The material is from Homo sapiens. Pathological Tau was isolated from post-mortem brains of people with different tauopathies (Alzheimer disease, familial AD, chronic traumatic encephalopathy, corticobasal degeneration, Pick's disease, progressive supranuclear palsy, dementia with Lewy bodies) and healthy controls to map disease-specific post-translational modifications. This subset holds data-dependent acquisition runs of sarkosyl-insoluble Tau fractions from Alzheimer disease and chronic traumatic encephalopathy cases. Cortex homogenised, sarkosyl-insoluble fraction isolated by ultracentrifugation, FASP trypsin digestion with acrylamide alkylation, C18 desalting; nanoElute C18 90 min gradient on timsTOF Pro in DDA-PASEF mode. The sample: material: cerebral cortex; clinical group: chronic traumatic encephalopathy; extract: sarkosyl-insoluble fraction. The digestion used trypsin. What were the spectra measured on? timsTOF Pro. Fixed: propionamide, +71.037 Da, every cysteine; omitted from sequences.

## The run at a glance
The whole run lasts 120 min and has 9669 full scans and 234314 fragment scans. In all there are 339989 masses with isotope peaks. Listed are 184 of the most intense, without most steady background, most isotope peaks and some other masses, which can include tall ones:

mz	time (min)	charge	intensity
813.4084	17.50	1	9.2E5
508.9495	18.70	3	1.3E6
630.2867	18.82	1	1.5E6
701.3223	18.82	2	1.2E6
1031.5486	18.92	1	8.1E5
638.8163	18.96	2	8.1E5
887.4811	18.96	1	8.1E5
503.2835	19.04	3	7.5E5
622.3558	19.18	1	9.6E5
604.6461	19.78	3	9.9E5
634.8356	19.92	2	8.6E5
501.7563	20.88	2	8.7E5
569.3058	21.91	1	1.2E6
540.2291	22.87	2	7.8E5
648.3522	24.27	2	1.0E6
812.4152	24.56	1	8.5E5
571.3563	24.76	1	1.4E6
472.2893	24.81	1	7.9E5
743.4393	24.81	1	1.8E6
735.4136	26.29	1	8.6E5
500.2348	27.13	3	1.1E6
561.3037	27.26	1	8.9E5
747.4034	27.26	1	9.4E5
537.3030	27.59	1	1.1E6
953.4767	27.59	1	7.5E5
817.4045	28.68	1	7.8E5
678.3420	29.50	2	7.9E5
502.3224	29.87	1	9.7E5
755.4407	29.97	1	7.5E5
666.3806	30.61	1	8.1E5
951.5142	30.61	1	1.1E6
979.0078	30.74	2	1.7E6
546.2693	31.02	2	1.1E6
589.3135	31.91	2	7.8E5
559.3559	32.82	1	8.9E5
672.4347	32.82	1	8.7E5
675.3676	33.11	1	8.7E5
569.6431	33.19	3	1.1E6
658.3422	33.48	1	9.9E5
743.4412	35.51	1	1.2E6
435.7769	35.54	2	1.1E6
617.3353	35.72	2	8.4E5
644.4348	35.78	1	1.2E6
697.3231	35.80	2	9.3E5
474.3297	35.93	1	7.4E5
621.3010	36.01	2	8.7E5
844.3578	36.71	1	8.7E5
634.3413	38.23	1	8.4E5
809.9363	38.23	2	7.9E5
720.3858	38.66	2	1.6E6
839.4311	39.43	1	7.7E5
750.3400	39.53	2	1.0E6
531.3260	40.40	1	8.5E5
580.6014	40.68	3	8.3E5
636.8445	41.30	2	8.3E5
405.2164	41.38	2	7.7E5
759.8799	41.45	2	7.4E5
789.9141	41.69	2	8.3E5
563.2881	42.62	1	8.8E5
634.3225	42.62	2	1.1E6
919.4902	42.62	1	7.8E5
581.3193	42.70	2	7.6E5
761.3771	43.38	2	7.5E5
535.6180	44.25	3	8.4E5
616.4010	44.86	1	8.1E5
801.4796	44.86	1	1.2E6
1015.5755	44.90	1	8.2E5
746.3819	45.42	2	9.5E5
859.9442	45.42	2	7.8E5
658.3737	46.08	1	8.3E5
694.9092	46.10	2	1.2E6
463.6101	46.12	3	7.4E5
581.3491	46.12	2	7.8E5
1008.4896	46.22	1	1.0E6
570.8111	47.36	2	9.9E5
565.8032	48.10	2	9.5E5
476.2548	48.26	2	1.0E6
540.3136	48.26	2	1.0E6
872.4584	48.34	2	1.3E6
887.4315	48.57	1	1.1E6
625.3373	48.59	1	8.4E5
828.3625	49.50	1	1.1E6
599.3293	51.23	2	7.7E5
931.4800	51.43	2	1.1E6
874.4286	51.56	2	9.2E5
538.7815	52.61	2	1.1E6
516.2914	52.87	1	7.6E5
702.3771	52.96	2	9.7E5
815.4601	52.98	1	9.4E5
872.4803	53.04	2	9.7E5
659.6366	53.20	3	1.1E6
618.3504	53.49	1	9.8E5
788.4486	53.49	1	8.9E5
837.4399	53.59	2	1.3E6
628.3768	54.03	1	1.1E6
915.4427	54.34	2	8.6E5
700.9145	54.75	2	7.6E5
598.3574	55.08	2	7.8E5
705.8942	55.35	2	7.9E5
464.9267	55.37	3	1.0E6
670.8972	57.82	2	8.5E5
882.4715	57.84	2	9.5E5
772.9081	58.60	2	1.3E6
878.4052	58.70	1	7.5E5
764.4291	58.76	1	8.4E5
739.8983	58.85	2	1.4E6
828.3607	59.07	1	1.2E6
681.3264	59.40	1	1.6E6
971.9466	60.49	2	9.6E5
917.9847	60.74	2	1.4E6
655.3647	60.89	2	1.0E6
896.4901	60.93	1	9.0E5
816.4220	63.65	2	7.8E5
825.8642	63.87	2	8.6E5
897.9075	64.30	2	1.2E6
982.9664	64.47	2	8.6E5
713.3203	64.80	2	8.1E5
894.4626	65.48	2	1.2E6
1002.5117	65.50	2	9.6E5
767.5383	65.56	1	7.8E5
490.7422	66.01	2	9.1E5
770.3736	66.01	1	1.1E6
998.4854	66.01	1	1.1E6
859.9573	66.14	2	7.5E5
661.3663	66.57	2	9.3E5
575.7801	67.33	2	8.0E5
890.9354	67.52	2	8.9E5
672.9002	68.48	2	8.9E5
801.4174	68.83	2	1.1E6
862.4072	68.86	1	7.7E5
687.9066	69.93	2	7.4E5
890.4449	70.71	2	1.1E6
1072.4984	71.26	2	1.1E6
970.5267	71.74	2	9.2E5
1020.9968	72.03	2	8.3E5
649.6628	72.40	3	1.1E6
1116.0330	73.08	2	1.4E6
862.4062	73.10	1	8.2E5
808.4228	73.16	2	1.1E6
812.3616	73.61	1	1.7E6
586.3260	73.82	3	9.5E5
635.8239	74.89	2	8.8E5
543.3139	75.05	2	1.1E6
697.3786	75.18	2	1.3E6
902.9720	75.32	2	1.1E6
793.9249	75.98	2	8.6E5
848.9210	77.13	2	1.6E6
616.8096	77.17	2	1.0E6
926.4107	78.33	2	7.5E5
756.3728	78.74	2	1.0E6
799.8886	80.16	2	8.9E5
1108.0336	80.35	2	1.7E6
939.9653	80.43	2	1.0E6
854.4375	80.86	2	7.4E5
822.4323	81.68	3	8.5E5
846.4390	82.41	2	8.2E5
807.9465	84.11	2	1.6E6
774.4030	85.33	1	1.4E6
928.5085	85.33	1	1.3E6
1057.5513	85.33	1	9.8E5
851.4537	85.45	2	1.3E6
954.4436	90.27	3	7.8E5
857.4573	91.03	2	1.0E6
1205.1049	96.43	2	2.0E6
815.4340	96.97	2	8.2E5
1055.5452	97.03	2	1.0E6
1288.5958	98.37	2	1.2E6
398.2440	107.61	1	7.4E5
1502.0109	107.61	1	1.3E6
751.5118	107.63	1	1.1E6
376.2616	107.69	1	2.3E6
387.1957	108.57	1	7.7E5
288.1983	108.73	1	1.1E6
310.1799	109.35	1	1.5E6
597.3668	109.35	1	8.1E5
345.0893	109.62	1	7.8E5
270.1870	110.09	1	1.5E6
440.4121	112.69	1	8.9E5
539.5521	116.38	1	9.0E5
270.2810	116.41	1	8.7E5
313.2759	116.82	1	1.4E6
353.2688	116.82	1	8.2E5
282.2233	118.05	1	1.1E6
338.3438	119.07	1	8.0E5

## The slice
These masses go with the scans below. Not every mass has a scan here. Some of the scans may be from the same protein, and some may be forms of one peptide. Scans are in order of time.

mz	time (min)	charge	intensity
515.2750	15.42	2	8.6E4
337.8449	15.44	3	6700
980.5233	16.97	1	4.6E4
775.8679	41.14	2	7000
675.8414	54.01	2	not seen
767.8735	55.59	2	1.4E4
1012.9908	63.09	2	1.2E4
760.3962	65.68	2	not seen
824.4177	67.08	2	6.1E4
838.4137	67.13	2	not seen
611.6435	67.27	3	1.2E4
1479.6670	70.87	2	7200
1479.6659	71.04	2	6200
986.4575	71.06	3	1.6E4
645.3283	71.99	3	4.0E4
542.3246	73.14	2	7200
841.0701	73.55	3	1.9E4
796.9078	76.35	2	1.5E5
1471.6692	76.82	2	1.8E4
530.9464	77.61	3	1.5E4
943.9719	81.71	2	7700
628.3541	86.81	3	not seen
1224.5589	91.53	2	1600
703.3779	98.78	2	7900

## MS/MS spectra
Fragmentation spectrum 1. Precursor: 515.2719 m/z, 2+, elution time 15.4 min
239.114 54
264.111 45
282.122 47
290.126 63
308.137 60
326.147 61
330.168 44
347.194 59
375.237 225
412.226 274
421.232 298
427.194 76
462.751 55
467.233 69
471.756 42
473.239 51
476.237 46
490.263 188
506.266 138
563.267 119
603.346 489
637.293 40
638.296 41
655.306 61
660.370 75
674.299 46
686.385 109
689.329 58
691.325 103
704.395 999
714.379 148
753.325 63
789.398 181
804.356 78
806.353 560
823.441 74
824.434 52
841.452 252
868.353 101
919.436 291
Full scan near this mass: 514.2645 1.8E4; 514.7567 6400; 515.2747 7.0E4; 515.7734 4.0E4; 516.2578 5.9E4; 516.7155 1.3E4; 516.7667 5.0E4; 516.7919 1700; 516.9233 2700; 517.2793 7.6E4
Leading candidate: STHTLDLSR
Certainty: 99%
Source protein: Galectin-3-binding protein (LGALS3BP, Q08380)
What each peak is:
y6 704.395
y5 603.346
y7 2+ 421.232
y7-H2O 2+ 412.226
y7 841.452
y3 375.237
y4 490.263
prec-H2O 2+ 506.266
y6-H2O 686.385
b4 427.194
y7-H2O 823.441
b3 326.147
b6 655.306
b3-H2O 308.137
y8-H2O 2+ 462.751
internal-TH 239.114
y7-NH3 824.434
y4-NH3 473.239
internal-TLD 330.168
y8 2+ 471.756
b6-H2O 637.293

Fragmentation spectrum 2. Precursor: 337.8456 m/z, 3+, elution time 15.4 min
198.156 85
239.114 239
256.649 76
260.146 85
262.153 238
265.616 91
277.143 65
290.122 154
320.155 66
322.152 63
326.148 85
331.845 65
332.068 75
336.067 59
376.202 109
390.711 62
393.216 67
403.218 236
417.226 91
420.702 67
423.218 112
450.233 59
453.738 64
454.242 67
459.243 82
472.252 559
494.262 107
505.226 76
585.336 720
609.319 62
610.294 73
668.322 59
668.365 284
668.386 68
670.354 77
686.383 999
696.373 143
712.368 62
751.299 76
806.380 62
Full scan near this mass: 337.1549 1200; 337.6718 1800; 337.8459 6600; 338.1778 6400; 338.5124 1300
Compared with scan 1, the neutral mass is about 18.01 Da lighter. The peaks in common include that scan's b3. Moved by the same mass: that scan's y4 to 472.252, y5 to 585.336, y6 to 686.383.
Leading candidate: STHTLD[Dehydrated]LSR
Certainty: 85%
Source protein: Galectin-3-binding protein (LGALS3BP, Q08380)
What each peak is:
y6 686.383
y5 585.336
y4 472.252
internal-TH 239.114
y2 262.153
y7-H2O 2+ 403.218
b3 326.148
y4-H2O 454.242
prec-H2O 3+ 331.845

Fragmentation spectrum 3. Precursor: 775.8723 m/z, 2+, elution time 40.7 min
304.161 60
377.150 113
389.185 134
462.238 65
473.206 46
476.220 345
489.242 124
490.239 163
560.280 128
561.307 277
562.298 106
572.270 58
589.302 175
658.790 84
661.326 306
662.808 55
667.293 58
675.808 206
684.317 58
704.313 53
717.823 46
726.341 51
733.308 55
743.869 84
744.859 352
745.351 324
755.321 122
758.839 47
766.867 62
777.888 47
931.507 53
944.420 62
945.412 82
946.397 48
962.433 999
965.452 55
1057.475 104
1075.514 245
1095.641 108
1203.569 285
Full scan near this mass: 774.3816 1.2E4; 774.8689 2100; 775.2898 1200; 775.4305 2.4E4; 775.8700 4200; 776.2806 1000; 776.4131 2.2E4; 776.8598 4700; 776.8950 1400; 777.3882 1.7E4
Leading candidate: VTM[Oxidation]QIWDTAGQER
Certainty: 99%
Source protein: Ras-related protein Rab-7a (RAB7A, P51149) (or a close relative)
What each peak is:
y8 962.433
b4 476.220
y6 661.326
y10 1203.569
a5 561.307
y9 1075.514
y11 2+ 675.808
b5 589.302
internal-M[Oxidation]QI 389.185
y5 560.280
y4 489.242
internal-TM[Oxidation]Q 377.150
prec-CH4SO 2+ 743.869
y8-NH3 945.412
prec-H2O 2+ 766.867
y8-H2O 944.420
y2 304.161
y11-NH3 2+ 667.293
b5-NH3 572.270
y12 2+ 726.341
y8-NH3 2+ 473.206
y12-NH3 2+ 717.823

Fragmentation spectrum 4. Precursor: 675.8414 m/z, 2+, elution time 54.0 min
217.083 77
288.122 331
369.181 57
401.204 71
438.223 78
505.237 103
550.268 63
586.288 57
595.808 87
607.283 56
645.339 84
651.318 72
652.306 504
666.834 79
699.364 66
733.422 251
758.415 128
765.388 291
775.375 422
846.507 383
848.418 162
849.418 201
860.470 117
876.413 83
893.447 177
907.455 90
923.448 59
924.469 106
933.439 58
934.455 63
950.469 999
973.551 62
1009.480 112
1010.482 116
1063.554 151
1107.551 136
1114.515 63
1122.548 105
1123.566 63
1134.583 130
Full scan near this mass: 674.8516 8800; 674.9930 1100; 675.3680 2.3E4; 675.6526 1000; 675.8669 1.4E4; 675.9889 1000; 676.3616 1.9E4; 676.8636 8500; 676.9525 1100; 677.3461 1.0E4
Leading candidate: SEALGQIFDSQR
Certainty: 99%
Source protein: Galectin-3-binding protein (LGALS3BP, Q08380)
What each peak is:
y8 950.469
y5 652.306
b3 288.122
y6 765.388
y7 893.447
y9 1063.554
y10 1134.583
y4 505.237
y7-NH3 876.413
prec-H2O 2+ 666.834
y7-H2O 2+ 438.223
b2 217.083
b4 401.204
b7 699.364
y8-NH3 933.439
b6 586.288

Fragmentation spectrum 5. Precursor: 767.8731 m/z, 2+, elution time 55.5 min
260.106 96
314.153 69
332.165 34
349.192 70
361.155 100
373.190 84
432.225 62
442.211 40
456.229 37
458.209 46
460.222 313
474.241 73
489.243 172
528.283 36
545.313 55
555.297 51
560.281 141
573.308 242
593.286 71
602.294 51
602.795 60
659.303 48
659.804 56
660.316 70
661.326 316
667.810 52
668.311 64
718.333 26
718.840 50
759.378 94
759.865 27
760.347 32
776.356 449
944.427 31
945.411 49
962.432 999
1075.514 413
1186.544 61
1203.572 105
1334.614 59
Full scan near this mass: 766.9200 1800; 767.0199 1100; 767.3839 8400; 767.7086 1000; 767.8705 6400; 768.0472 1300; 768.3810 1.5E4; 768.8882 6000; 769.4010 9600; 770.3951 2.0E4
Against scan 3, this peptide measures about 16.00 Da lighter. Recurring here: scan 3's y4, y5, y6, y8, y9 and y10. Moved by the same mass, divided by the ion's charge: that scan's b4 to 460.222, b5 to 573.308, y11 2+ to 667.810, y12 2+ to 718.333.
Leading candidate: VTMQIWDTAGQER
Certainty: 99%
Source protein: Ras-related protein Rab-7a (RAB7A, P51149) (or a close relative)
What each peak is:
y8 962.432
y7 776.356
y9 1075.514
y6 661.326
b4 460.222
b5 573.308
y4 489.243
y5 560.281
y10 1203.572
internal-TMQ 361.155
internal-MQ 260.106
b6 759.378
internal-MQI 373.190
internal-TMQI 474.241
y10-H2O 2+ 593.286
b3-H2O 314.153
y11 2+ iso1 668.311
y3 432.225
y10-NH3 1186.544
y10 2+ iso1 602.795
y11 1334.614
y11-NH3 2+ iso1 659.804
a5 545.313
y11 2+ 667.810
b5-H2O 555.297
y10 2+ 602.294
y8-NH3 945.411
y11-NH3 2+ 659.303
b4-H2O 442.211
b3 332.165
y8-H2O 944.427
y12 2+ 718.333

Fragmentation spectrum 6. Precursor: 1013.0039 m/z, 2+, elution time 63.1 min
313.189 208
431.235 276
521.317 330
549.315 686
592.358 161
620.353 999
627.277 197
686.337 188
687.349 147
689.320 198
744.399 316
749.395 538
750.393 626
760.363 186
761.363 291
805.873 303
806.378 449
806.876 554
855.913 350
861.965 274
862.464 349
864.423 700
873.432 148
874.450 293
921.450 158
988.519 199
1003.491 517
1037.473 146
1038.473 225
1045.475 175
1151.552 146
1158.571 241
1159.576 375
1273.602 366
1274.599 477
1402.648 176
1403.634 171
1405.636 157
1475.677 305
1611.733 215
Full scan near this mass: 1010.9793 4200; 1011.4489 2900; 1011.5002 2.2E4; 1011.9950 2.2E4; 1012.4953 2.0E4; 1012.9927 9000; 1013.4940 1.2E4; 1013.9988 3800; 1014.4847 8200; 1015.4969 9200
Leading candidate: QLVEEKM[Oxidation]ERDAQFTQR as its M+1 isotope
Certainty: 55%
Source protein: Complexin-3 (CPLX3, Q8WVH0), if the peptide is right
What each peak is:
y6 750.393
b8 1003.491
b10 1274.599
b9 1159.576
b7 874.450

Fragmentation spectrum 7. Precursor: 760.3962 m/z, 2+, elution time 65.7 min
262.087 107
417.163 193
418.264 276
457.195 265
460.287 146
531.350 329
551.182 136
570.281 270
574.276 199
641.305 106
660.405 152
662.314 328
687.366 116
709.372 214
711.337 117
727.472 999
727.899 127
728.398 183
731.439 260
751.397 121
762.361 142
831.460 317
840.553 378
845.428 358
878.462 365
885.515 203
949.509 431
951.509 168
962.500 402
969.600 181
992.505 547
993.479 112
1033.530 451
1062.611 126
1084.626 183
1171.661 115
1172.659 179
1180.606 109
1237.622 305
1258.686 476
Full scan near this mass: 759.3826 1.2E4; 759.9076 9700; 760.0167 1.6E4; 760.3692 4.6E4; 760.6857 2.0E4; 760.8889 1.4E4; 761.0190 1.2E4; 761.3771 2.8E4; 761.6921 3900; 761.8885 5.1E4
Leading candidate: SCSSDELPVLGLTK
Certainty: 99%
Source protein: Galectin-3-binding protein (LGALS3BP, Q08380)
What each peak is:
y7 727.472
y12 1258.686
y8 840.553
y5 531.350
y4 418.264
y10 1084.626
y9 969.600
b5 551.182
y11 1171.661
b2 262.087

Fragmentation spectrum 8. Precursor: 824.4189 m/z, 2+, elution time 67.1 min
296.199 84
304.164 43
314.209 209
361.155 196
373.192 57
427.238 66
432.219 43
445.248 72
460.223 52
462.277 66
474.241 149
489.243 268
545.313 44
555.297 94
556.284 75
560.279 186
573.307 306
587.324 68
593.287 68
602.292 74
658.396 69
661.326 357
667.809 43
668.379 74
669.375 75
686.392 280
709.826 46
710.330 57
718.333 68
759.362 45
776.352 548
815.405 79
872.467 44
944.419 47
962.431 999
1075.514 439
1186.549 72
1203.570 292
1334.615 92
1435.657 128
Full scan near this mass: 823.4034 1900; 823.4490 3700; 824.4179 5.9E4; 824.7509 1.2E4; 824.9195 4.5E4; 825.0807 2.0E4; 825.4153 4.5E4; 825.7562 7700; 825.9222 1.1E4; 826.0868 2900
Relative to scan 5, this peptide measures about 113.09 Da heavier. Recurring here: that scan's y7, y8, y9, y10, y10 2+, y11, y11 2+ and y12 2+. Moved by the same mass: scan 5's b3 to 445.248 (b4 here), b4 to 573.307 (b5 here), b5 to 686.392 (b6 here), b6 to 872.467 (b7 here).
Leading candidate: LVTMQIWDTAGQER
Certainty: 99%
Source protein: Ras-related protein Rab-7a (RAB7A, P51149)
What each peak is:
y8 962.431
y7 776.352
y9 1075.514
y6 661.326
b5 573.307
y10 1203.570
b6 686.392
y4 489.243
b3 314.209
internal-TMQ 361.155
y5 560.279
internal-TMQI 474.241
y12 1435.657
b5-H2O 555.297
y11 1334.615
b3-H2O 296.199
prec-H2O 2+ 815.405
b5-NH3 556.284
y10 2+ 602.292
b6-H2O 668.379
b4 445.248
y10-NH3 1186.549
a6 658.396
y12 2+ 718.333
y10-H2O 2+ 593.287
b4-H2O 427.238
internal-MQI 373.192
y12-NH3 2+ iso1 710.330
internal-VTMQ 460.223
y8-H2O 944.419
y12-NH3 2+ 709.826
y13-NH3 2+ 759.362
a5 545.313
b7 872.467
y3 432.219
y11 2+ 667.809
y2 304.164

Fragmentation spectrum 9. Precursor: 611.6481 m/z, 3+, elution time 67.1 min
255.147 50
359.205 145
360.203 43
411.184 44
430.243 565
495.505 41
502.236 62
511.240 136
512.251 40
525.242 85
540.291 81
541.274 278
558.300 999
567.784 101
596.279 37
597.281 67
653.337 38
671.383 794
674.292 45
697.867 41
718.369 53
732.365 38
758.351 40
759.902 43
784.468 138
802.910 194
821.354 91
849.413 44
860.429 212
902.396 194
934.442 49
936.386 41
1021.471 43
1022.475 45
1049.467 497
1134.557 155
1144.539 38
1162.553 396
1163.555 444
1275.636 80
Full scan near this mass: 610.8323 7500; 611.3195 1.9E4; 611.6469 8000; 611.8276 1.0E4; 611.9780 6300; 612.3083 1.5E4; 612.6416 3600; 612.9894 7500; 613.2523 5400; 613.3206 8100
Leading candidate: LDSWRDEFLIQASPR
Certainty: 99%
Source protein: Ras-related protein Rab-7a (RAB7A, P51149)
What each peak is:
y5 558.300
y6 671.383
y4 430.243
b8 1049.467
b9 iso1 1163.555
b9 1162.553
y5-NH3 541.274
y14 2+ 860.429
y13 2+ 802.910
b7 902.396
a9 1134.557
y3 359.205
y7 784.468
b8 2+ 525.242
y5-H2O 540.291
b10 1275.636
b4 502.236
y2-NH3 255.147
a8 iso1 1022.475
a8 1021.471
b9-H2O 1144.539

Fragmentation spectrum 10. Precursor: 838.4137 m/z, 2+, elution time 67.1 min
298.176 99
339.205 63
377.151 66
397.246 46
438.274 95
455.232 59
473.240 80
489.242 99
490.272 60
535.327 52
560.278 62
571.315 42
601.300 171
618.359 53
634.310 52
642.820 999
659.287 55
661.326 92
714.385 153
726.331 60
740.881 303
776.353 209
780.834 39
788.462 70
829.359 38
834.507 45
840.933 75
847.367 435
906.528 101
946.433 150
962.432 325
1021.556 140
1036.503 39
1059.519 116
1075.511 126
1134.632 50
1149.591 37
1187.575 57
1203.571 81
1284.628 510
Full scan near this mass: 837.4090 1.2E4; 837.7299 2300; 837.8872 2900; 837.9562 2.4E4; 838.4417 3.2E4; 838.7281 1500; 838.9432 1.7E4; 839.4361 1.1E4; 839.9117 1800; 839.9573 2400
Compared with scan 8, the neutral mass is about 27.99 Da heavier. Recurring here: that scan's y4, y5, y6, y7, y8, y9 and y10. Shifted by that mass: scan 8's b4 to 473.240, b5 to 601.300, b6 to 714.385.
Leading candidate: [Formyl]-LVTMQIWDTAGQER
Certainty: 80%
Source protein: Ras-related protein Rab-7a (RAB7A, P51149), if the peptide is right
What each peak is:
y8 962.432
y7 776.353
b5 601.300
b6 714.385
y9 1075.511
y4 489.242
y6 661.326
y10 1203.571
b4 473.240
y5 560.278
b4-H2O 455.232
b10 1187.575

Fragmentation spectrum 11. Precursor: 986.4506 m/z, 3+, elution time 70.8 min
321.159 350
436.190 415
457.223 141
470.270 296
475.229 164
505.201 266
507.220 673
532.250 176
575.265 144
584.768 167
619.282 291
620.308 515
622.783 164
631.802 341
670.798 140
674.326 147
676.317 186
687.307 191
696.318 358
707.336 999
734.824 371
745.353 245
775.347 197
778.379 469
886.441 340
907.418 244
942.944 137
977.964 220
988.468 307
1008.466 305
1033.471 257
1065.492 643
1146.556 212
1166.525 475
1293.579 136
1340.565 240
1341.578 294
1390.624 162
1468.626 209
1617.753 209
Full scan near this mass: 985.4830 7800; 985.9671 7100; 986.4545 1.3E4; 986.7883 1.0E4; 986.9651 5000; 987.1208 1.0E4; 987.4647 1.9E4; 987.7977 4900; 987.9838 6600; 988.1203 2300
Leading candidate: AAFGQGSGPIM[Oxidation]LDEVQCTGTEASLADCK
Certainty: 99%
Source protein: Galectin-3-binding protein (LGALS3BP, Q08380)
What each peak is:
y6 707.336
y4 507.220
y10 1065.492
y5 620.308
y11 1166.525
y7 778.379
y3 436.190
y13 2+ 734.824
y2 321.159
b10 886.441
y9 1008.466
y12 iso1 1341.578
b7 619.282
b11 1033.471
y8 907.418
y12 1340.565
b12 1146.556
y13 1468.626
b16 1617.753
y14-H2O 2+ 775.347
b8 676.317
b6 532.250
b5 475.229
b14 1390.624
y11-NH3 2+ 575.265
b5-H2O 457.223
y12 2+ 670.798

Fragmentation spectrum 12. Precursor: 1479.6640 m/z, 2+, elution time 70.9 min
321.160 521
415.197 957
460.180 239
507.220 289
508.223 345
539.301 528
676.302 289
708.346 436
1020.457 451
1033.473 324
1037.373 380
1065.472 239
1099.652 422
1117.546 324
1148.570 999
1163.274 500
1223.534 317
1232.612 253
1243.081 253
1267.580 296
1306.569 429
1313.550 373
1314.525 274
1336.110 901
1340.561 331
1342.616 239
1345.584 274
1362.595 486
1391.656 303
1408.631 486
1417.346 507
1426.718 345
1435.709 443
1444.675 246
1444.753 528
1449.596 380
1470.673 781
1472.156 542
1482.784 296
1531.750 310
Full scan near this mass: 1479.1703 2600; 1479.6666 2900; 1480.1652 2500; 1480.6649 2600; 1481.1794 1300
Leading candidate: AAFGQGSGPIM[Oxidation]LDEVQ[Deamidated]CTGTEASLADCK
Certainty: 50%
Runners-up: AAFGQGSGPIM[Oxidation]LDEVQCTGTEASLADCK as its M+1 isotope, 35%
Deamidation and a 13C precursor both add about 1 Da.
Source protein: Galectin-3-binding protein (LGALS3BP, Q08380)
What each peak is (best match):
internal-GPIM[Oxidation] 415.197
prec-H2O 2+ 1470.673
y2 321.160
y26 2+ 1408.631
y24 2+ 1306.569
y12 1340.561
b11 1033.473
y4 507.220
b8 676.302
y10 1065.472

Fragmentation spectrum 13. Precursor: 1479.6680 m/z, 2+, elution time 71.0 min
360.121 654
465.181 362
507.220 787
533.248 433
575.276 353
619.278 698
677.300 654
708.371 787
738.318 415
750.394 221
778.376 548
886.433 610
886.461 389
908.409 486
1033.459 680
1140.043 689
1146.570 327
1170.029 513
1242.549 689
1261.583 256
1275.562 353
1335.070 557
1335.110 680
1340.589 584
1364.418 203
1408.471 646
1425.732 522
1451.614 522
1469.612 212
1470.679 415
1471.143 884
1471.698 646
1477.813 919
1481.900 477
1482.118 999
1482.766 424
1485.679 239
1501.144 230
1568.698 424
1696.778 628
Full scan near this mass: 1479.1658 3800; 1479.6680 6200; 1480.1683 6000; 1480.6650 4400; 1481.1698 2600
Against scan 11, this peptide measures about 0.99 Da heavier. Recurring here: scan 11's b7, b10, b11, b12, y4, y7 and y12. Moved by the same mass: that scan's y13 to 1469.612.
Leading candidate: AAFGQGSGPIM[Oxidation]LDEVQ[Deamidated]CTGTEASLADCK
Certainty: 75%
Runners-up: AAFGQGSGPIM[Oxidation]LDEVQCTGTEASLADCK as its M+1 isotope, 10%
Deamidation and a 13C precursor both add about 1 Da.
Source protein: Galectin-3-binding protein (LGALS3BP, Q08380)
What each peak is (best match):
prec-NH3 2+ 1471.143
y4 507.220
b7 619.278
y23 2+ 1242.549
b11 1033.459
y25 2+ 1335.110
b15-H2O 1471.698
b10 886.433
y12 1340.589
y7 778.376
y13-H2O 1451.614
y14 1568.698
prec-H2O 2+ 1470.679
b12 1146.570
b13 1261.583
y13 1469.612

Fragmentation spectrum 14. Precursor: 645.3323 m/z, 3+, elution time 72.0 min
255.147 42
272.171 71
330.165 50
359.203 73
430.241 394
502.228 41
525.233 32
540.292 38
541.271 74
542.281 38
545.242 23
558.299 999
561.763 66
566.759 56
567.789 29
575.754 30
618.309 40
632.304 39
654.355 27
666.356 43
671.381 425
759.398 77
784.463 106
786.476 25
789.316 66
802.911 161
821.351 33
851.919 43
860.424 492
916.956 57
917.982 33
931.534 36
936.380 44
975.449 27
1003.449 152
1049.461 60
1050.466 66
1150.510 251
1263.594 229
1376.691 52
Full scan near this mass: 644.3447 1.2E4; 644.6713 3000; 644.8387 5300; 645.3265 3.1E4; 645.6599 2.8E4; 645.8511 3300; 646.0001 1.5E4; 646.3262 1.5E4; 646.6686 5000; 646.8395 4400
Against scan 9, the neutral mass is about 101.05 Da heavier. Recurring here: that scan's y3, y4, y5, y6, y7, y13 2+ and y14 2+. Moved by the same mass, divided by the ion's charge: that scan's b7 to 1003.449 (b8 here), b8 to 1150.510 (b9 here), b8 2+ to 575.754 (b9 2+ here), b9 to 1263.594 (b10 here), b10 to 1376.691 (b11 here).
Leading candidate: TLDSWRDEFLIQASPR
Certainty: 99%
Source protein: Ras-related protein Rab-7a (RAB7A, P51149)
What each peak is:
y5 558.299
y14 2+ 860.424
y6 671.381
y4 430.241
b9 1150.510
b10 1263.594
y13 2+ 802.911
b8 1003.449
y7 784.463
y12 2+ 759.398
y5-NH3 541.271
y3 359.203
y2 272.171
y15 2+ 916.956
b9-H2O 2+ 566.759
b11 1376.691
b3 330.165
y14-NH3 2+ 851.919
y11 2+ 666.356
y2-NH3 255.147
b8 2+ 502.228
b10 2+ 632.304
y5-H2O 540.292
y8 931.534
b9 2+ 575.754
y6-NH3 654.355
a8 975.449
internal-DSWR 545.242

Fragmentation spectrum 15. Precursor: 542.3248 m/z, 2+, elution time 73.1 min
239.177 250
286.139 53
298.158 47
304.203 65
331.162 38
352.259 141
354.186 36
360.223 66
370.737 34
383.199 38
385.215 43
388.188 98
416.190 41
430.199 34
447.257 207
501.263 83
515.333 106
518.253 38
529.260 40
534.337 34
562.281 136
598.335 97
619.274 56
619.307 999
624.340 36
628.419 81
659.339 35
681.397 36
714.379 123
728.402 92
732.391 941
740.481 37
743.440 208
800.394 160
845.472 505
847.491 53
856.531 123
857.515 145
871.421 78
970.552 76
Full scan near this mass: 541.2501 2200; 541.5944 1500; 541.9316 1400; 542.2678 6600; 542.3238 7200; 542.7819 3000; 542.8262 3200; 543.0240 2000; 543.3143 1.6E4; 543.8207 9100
Leading candidate: [Delta:H(2)C(2)]-VIILGDSGVGK
Certainty: 85%
Source protein: Ras-related protein Rab-7a (RAB7A, P51149)
What each peak is:
y7 619.307
y8 732.391
y9 845.472
b2 239.177
y5 447.257
b3 352.259
y6 562.281
y8-H2O 714.379
y4 360.223
internal-LGD 286.139

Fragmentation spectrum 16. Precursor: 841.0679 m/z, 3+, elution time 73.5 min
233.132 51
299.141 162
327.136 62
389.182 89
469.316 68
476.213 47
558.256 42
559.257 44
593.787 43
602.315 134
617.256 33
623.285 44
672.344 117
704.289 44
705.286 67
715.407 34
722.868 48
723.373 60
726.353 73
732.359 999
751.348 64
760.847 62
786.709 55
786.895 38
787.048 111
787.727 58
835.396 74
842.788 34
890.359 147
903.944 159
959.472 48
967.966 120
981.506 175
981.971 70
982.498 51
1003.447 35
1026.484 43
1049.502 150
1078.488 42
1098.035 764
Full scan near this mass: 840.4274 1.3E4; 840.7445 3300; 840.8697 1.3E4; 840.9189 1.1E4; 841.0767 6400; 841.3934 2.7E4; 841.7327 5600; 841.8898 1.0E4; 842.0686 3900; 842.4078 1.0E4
Leading candidate: YYPYQSFQTPQHPSFLFQDK
Certainty: 90%
Source protein: Galectin-3-binding protein (LGALS3BP, Q08380)
What each peak is:
y18 3+ 732.359
y18 2+ 1098.035
y8 981.506
a2 299.141
y15 2+ 903.944
y17 2+ 1049.502
y16 2+ 967.966
y11 2+ 672.344
y19 3+ iso1 787.048
internal-PYQ 389.182
prec-NH3 3+ 835.396
internal-PYQSFQ 751.348
b2 327.136
y12 2+ iso1 723.373
y19 3+ 786.709
y16-NH3 2+ 959.472
y12 2+ 722.868
internal-PYQS 476.213
internal-PYQSF 623.285
y13 2+ 786.895

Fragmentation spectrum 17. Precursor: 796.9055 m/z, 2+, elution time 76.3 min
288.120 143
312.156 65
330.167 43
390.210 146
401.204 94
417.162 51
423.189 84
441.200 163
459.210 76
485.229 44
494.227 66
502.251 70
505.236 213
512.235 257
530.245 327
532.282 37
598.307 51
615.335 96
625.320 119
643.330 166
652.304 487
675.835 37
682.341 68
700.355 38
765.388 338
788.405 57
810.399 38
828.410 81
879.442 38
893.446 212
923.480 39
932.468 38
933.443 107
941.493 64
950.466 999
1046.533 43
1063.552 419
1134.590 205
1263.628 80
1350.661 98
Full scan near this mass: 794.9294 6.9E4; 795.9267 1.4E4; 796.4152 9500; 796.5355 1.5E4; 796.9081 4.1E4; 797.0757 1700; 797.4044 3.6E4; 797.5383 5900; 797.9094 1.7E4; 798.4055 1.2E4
Against scan 4, this peptide measures about 242.13 Da heavier. Shared peaks include scan 4's y4, y5, y6, y7, y8, y9 and y10. Shifted by that mass: scan 4's b2 to 459.210 (b4 here), b3 to 530.245 (b5 here), b4 to 643.330 (b6 here), b6 to 828.410 (b8 here), b7 to 941.493 (b9 here).
Leading candidate: ELSEALGQIFDSQR
Certainty: 99%
Source protein: Galectin-3-binding protein (LGALS3BP, Q08380)
What each peak is:
y8 950.466
y5 652.304
y9 1063.552
y6 765.388
b5 530.245
b5-H2O 512.235
y4 505.236
y7 893.446
y10 1134.590
b6 643.330
b4-H2O 441.200
y3 390.210
internal-SEA 288.120
b6-H2O 625.320
y8-NH3 933.443
y12 1350.661
a6 615.335
internal-LSEA 401.204
b8 828.410
y11 1263.628
b4 459.210
a5 502.251
b7-H2O 682.341
b3-H2O 312.156
b9 941.493
y9-NH3 1046.533
b3 330.167
b9-H2O 923.480
b8-H2O 810.399
b7 700.355
y9 2+ 532.282
y12 2+ 675.835

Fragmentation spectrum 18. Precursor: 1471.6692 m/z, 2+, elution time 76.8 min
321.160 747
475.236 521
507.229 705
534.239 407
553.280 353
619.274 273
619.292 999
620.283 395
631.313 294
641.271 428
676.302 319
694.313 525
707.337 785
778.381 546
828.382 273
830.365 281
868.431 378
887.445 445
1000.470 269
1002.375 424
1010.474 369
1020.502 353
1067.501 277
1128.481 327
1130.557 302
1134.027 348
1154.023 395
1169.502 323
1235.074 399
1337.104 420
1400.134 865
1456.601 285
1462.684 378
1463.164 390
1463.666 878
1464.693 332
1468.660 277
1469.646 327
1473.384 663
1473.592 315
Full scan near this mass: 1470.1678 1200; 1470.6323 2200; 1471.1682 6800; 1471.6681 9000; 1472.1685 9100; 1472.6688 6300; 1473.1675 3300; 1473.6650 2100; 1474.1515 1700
Compared with scan 11, the neutral mass is about 15.01 Da lighter. Recurring here: scan 11's b5, b7, b8, y2, y4, y6 and y7.
Leading candidate: AAFGQGSGPIMLDEVQ[Deamidated]CTGTEASLADCK
Certainty: 55%
Runners-up: AAFGQGSGPIMLDEVQCTGTEASLADCK as its M+1 isotope, 25%
Deamidation and a 13C precursor both add about 1 Da.
Source protein: Galectin-3-binding protein (LGALS3BP, Q08380), if the peptide is right
What each peak is (best match):
b7 619.292
prec-NH3 2+ iso1 1463.666
y6 707.337
y2 321.160
y4 507.229
y7 778.381
b5 475.236
y21-NH3 2+ 1154.023
prec-NH3 2+ 1463.164
b10-H2O 868.431
prec-H2O 2+ 1462.684
y20 2+ 1134.027
y13 1469.646
b8 676.302
b12 1130.557
b11-NH3 1000.470

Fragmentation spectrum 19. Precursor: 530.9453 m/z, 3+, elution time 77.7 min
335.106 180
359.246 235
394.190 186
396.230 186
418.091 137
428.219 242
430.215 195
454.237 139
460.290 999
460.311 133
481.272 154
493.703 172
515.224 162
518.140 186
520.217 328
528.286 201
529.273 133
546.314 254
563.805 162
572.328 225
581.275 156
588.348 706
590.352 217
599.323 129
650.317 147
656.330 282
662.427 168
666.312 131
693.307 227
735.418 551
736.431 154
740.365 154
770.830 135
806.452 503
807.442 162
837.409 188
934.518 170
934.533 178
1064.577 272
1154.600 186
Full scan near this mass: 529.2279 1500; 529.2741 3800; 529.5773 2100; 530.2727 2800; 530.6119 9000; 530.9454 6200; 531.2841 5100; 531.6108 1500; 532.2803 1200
Leading candidate: EAINVEQAFQTIAR as its M+1 isotope
Certainty: 75%
Runners-up: EAIN[Deamidated]VEQAFQTIAR, 10%
Source protein: Ras-related protein Rab-7a (RAB7A, P51149)
What each peak is (best match):
y4 460.290
y5 588.348
y6 735.418
y7 806.452
b6 656.330
b4 428.219
y3 359.246
b8-H2O 837.409
y8 934.518

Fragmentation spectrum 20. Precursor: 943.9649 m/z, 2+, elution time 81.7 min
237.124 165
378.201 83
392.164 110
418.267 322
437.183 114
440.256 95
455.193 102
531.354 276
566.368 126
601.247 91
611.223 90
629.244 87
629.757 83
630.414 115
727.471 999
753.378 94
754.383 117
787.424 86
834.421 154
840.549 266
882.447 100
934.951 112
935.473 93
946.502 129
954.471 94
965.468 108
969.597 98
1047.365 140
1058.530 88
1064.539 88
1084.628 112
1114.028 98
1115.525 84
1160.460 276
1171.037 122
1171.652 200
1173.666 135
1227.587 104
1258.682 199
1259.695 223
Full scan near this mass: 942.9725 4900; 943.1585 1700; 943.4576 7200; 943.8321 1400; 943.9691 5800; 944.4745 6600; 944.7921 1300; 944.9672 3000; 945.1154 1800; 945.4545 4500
Compared with scan 7, the neutral mass is about 367.14 Da heavier. Shared peaks include scan 7's y4, y5, y7, y8, y9, y10, y11 and y12.
Leading candidate: YGFSCSSDELPVLGLTK
Certainty: 99%
Source protein: Galectin-3-binding protein (LGALS3BP, Q08380)
What each peak is:
y7 727.471
y4 418.267
y5 531.354
b10 1160.460
y8 840.549
y12 iso1 1259.695
y11 1171.652
y12 1258.682
b9 1047.365
y6 630.414
b4-H2O 437.183
prec-H2O 2+ 934.951
y10 1084.628
b4 455.193
y9 969.597
a5 601.247
b5-H2O 611.223
b5 629.244

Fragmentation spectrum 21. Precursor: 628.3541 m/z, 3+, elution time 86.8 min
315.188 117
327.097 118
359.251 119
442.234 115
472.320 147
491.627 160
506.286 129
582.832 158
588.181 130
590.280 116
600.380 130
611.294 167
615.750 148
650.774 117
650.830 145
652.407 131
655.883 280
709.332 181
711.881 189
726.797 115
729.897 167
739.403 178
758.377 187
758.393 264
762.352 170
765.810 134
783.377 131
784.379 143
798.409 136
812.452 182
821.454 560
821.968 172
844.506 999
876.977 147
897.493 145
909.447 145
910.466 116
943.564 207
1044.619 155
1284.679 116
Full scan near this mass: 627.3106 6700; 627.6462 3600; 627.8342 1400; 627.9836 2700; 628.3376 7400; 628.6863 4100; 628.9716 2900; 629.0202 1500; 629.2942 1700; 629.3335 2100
Leading candidate: LQALEFHTVPFQLLAR
Certainty: 90%
Source protein: Galectin-3-binding protein (LGALS3BP, Q08380)
What each peak is:
y7 844.506
y14 2+ 821.454
y11-H2O 2+ 655.883
y8 943.564
y14-H2O 2+ 812.452
y10-NH3 2+ 582.832
y9 1044.619
y4 472.320
y15-NH3 2+ 876.977
y5 600.380

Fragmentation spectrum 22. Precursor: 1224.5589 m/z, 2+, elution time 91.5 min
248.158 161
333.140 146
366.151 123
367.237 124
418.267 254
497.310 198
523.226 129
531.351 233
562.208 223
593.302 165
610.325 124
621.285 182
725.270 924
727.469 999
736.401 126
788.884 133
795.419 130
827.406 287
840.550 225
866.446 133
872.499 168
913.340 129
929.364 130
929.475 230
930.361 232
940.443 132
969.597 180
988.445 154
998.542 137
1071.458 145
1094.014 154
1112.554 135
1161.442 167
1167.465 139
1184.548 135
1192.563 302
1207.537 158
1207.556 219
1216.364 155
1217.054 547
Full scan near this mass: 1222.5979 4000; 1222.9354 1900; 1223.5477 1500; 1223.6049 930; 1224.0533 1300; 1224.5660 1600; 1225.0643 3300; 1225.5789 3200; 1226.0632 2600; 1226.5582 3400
Against scan 20, this peptide measures about 561.19 Da heavier. Recurring here: scan 20's y4, y5, y7, y8 and y9.
Leading candidate: SCWNYGFSCSSDELPVLGLTK
Certainty: 99%
Source protein: Galectin-3-binding protein (LGALS3BP, Q08380)
What each peak is:
y7 727.469
b5 725.270
y4 418.267
y5 531.351
y8 840.550
b4 562.208
y9 969.597
y2 248.158
y19 2+ 1094.014
b7 929.364

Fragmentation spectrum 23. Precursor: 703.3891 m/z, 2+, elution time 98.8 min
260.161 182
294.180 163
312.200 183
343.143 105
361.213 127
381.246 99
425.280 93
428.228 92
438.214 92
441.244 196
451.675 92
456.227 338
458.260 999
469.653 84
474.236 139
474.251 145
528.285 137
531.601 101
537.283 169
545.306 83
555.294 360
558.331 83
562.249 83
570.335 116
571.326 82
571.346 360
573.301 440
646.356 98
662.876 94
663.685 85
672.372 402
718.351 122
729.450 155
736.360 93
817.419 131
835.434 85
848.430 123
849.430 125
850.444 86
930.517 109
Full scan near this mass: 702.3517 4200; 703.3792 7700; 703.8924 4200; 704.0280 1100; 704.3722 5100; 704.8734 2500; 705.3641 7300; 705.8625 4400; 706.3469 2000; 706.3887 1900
Leading candidate: VSWSLVYLPTIQ
Certainty: 99%
Source protein: Galectin-3-binding protein (LGALS3BP, Q08380)
What each peak is:
y4 458.260
b5 573.301
b6 672.372
b5-H2O 555.294
y5 571.346
y2 260.161
internal-SWSL 474.236
b7-H2O 817.419
y3 361.213
b8-H2O 930.517
b7 835.434
a5 545.306

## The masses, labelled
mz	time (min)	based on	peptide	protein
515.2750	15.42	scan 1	STHTLDLSR	LGALS3BP
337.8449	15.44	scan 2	STHTLD[Dehydrated]LSR	LGALS3BP
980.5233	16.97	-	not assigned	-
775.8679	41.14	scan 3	VTM[Oxidation]QIWDTAGQER	RAB7A (or a close relative)
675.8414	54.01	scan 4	SEALGQIFDSQR	LGALS3BP
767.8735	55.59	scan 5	VTMQIWDTAGQER	RAB7A (or a close relative)
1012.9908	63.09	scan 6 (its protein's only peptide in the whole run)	QLVEEKM[Oxidation]ERDAQFTQR as its M+1 isotope (uncertain)	CPLX3, if the peptide is right (rests on one peptide)
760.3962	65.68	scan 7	SCSSDELPVLGLTK	LGALS3BP
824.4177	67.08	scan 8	LVTMQIWDTAGQER	RAB7A
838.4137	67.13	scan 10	[Formyl]-LVTMQIWDTAGQER (uncertain)	RAB7A, if the peptide is right
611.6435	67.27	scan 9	LDSWRDEFLIQASPR	RAB7A
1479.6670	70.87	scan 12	AAFGQGSGPIM[Oxidation]LDEVQ[Deamidated]CTGTEASLADCK (uncertain)	LGALS3BP
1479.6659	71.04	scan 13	AAFGQGSGPIM[Oxidation]LDEVQ[Deamidated]CTGTEASLADCK (uncertain)	LGALS3BP
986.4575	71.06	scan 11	AAFGQGSGPIM[Oxidation]LDEVQCTGTEASLADCK	LGALS3BP
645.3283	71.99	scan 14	TLDSWRDEFLIQASPR	RAB7A
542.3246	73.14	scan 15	[Delta:H(2)C(2)]-VIILGDSGVGK	RAB7A
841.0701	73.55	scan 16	YYPYQSFQTPQHPSFLFQDK	LGALS3BP
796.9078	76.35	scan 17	ELSEALGQIFDSQR	LGALS3BP
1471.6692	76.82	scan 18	AAFGQGSGPIMLDEVQ[Deamidated]CTGTEASLADCK (uncertain)	LGALS3BP, if the peptide is right
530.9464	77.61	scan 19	EAINVEQAFQTIAR as its M+1 isotope (modification uncertain)	RAB7A
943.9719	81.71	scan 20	YGFSCSSDELPVLGLTK	LGALS3BP
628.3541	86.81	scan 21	LQALEFHTVPFQLLAR	LGALS3BP
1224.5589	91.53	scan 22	SCWNYGFSCSSDELPVLGLTK	LGALS3BP
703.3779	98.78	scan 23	VSWSLVYLPTIQ	LGALS3BP

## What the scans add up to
- Scans 1, 2, 4, 7, 11, 12, 13, 16, 17, 20, 21, 22 and 23: 10 peptides of Galectin-3-binding protein (LGALS3BP, Q08380). These scans cover residues 77-104, 129-151, 378-393, 455-474 and 476-508 of its 585 residues. Scan 18 may belong here too.
- Scans 3, 5, 8, 9, 14, 15 and 19: 6 peptides of Ras-related protein Rab-7a (RAB7A, P51149). These scans cover residues 11-21, 56-69, 98-113 and 158-171 of its 207 residues. 1 of the peptides could also come from a close relative. Scan 10 may belong here too.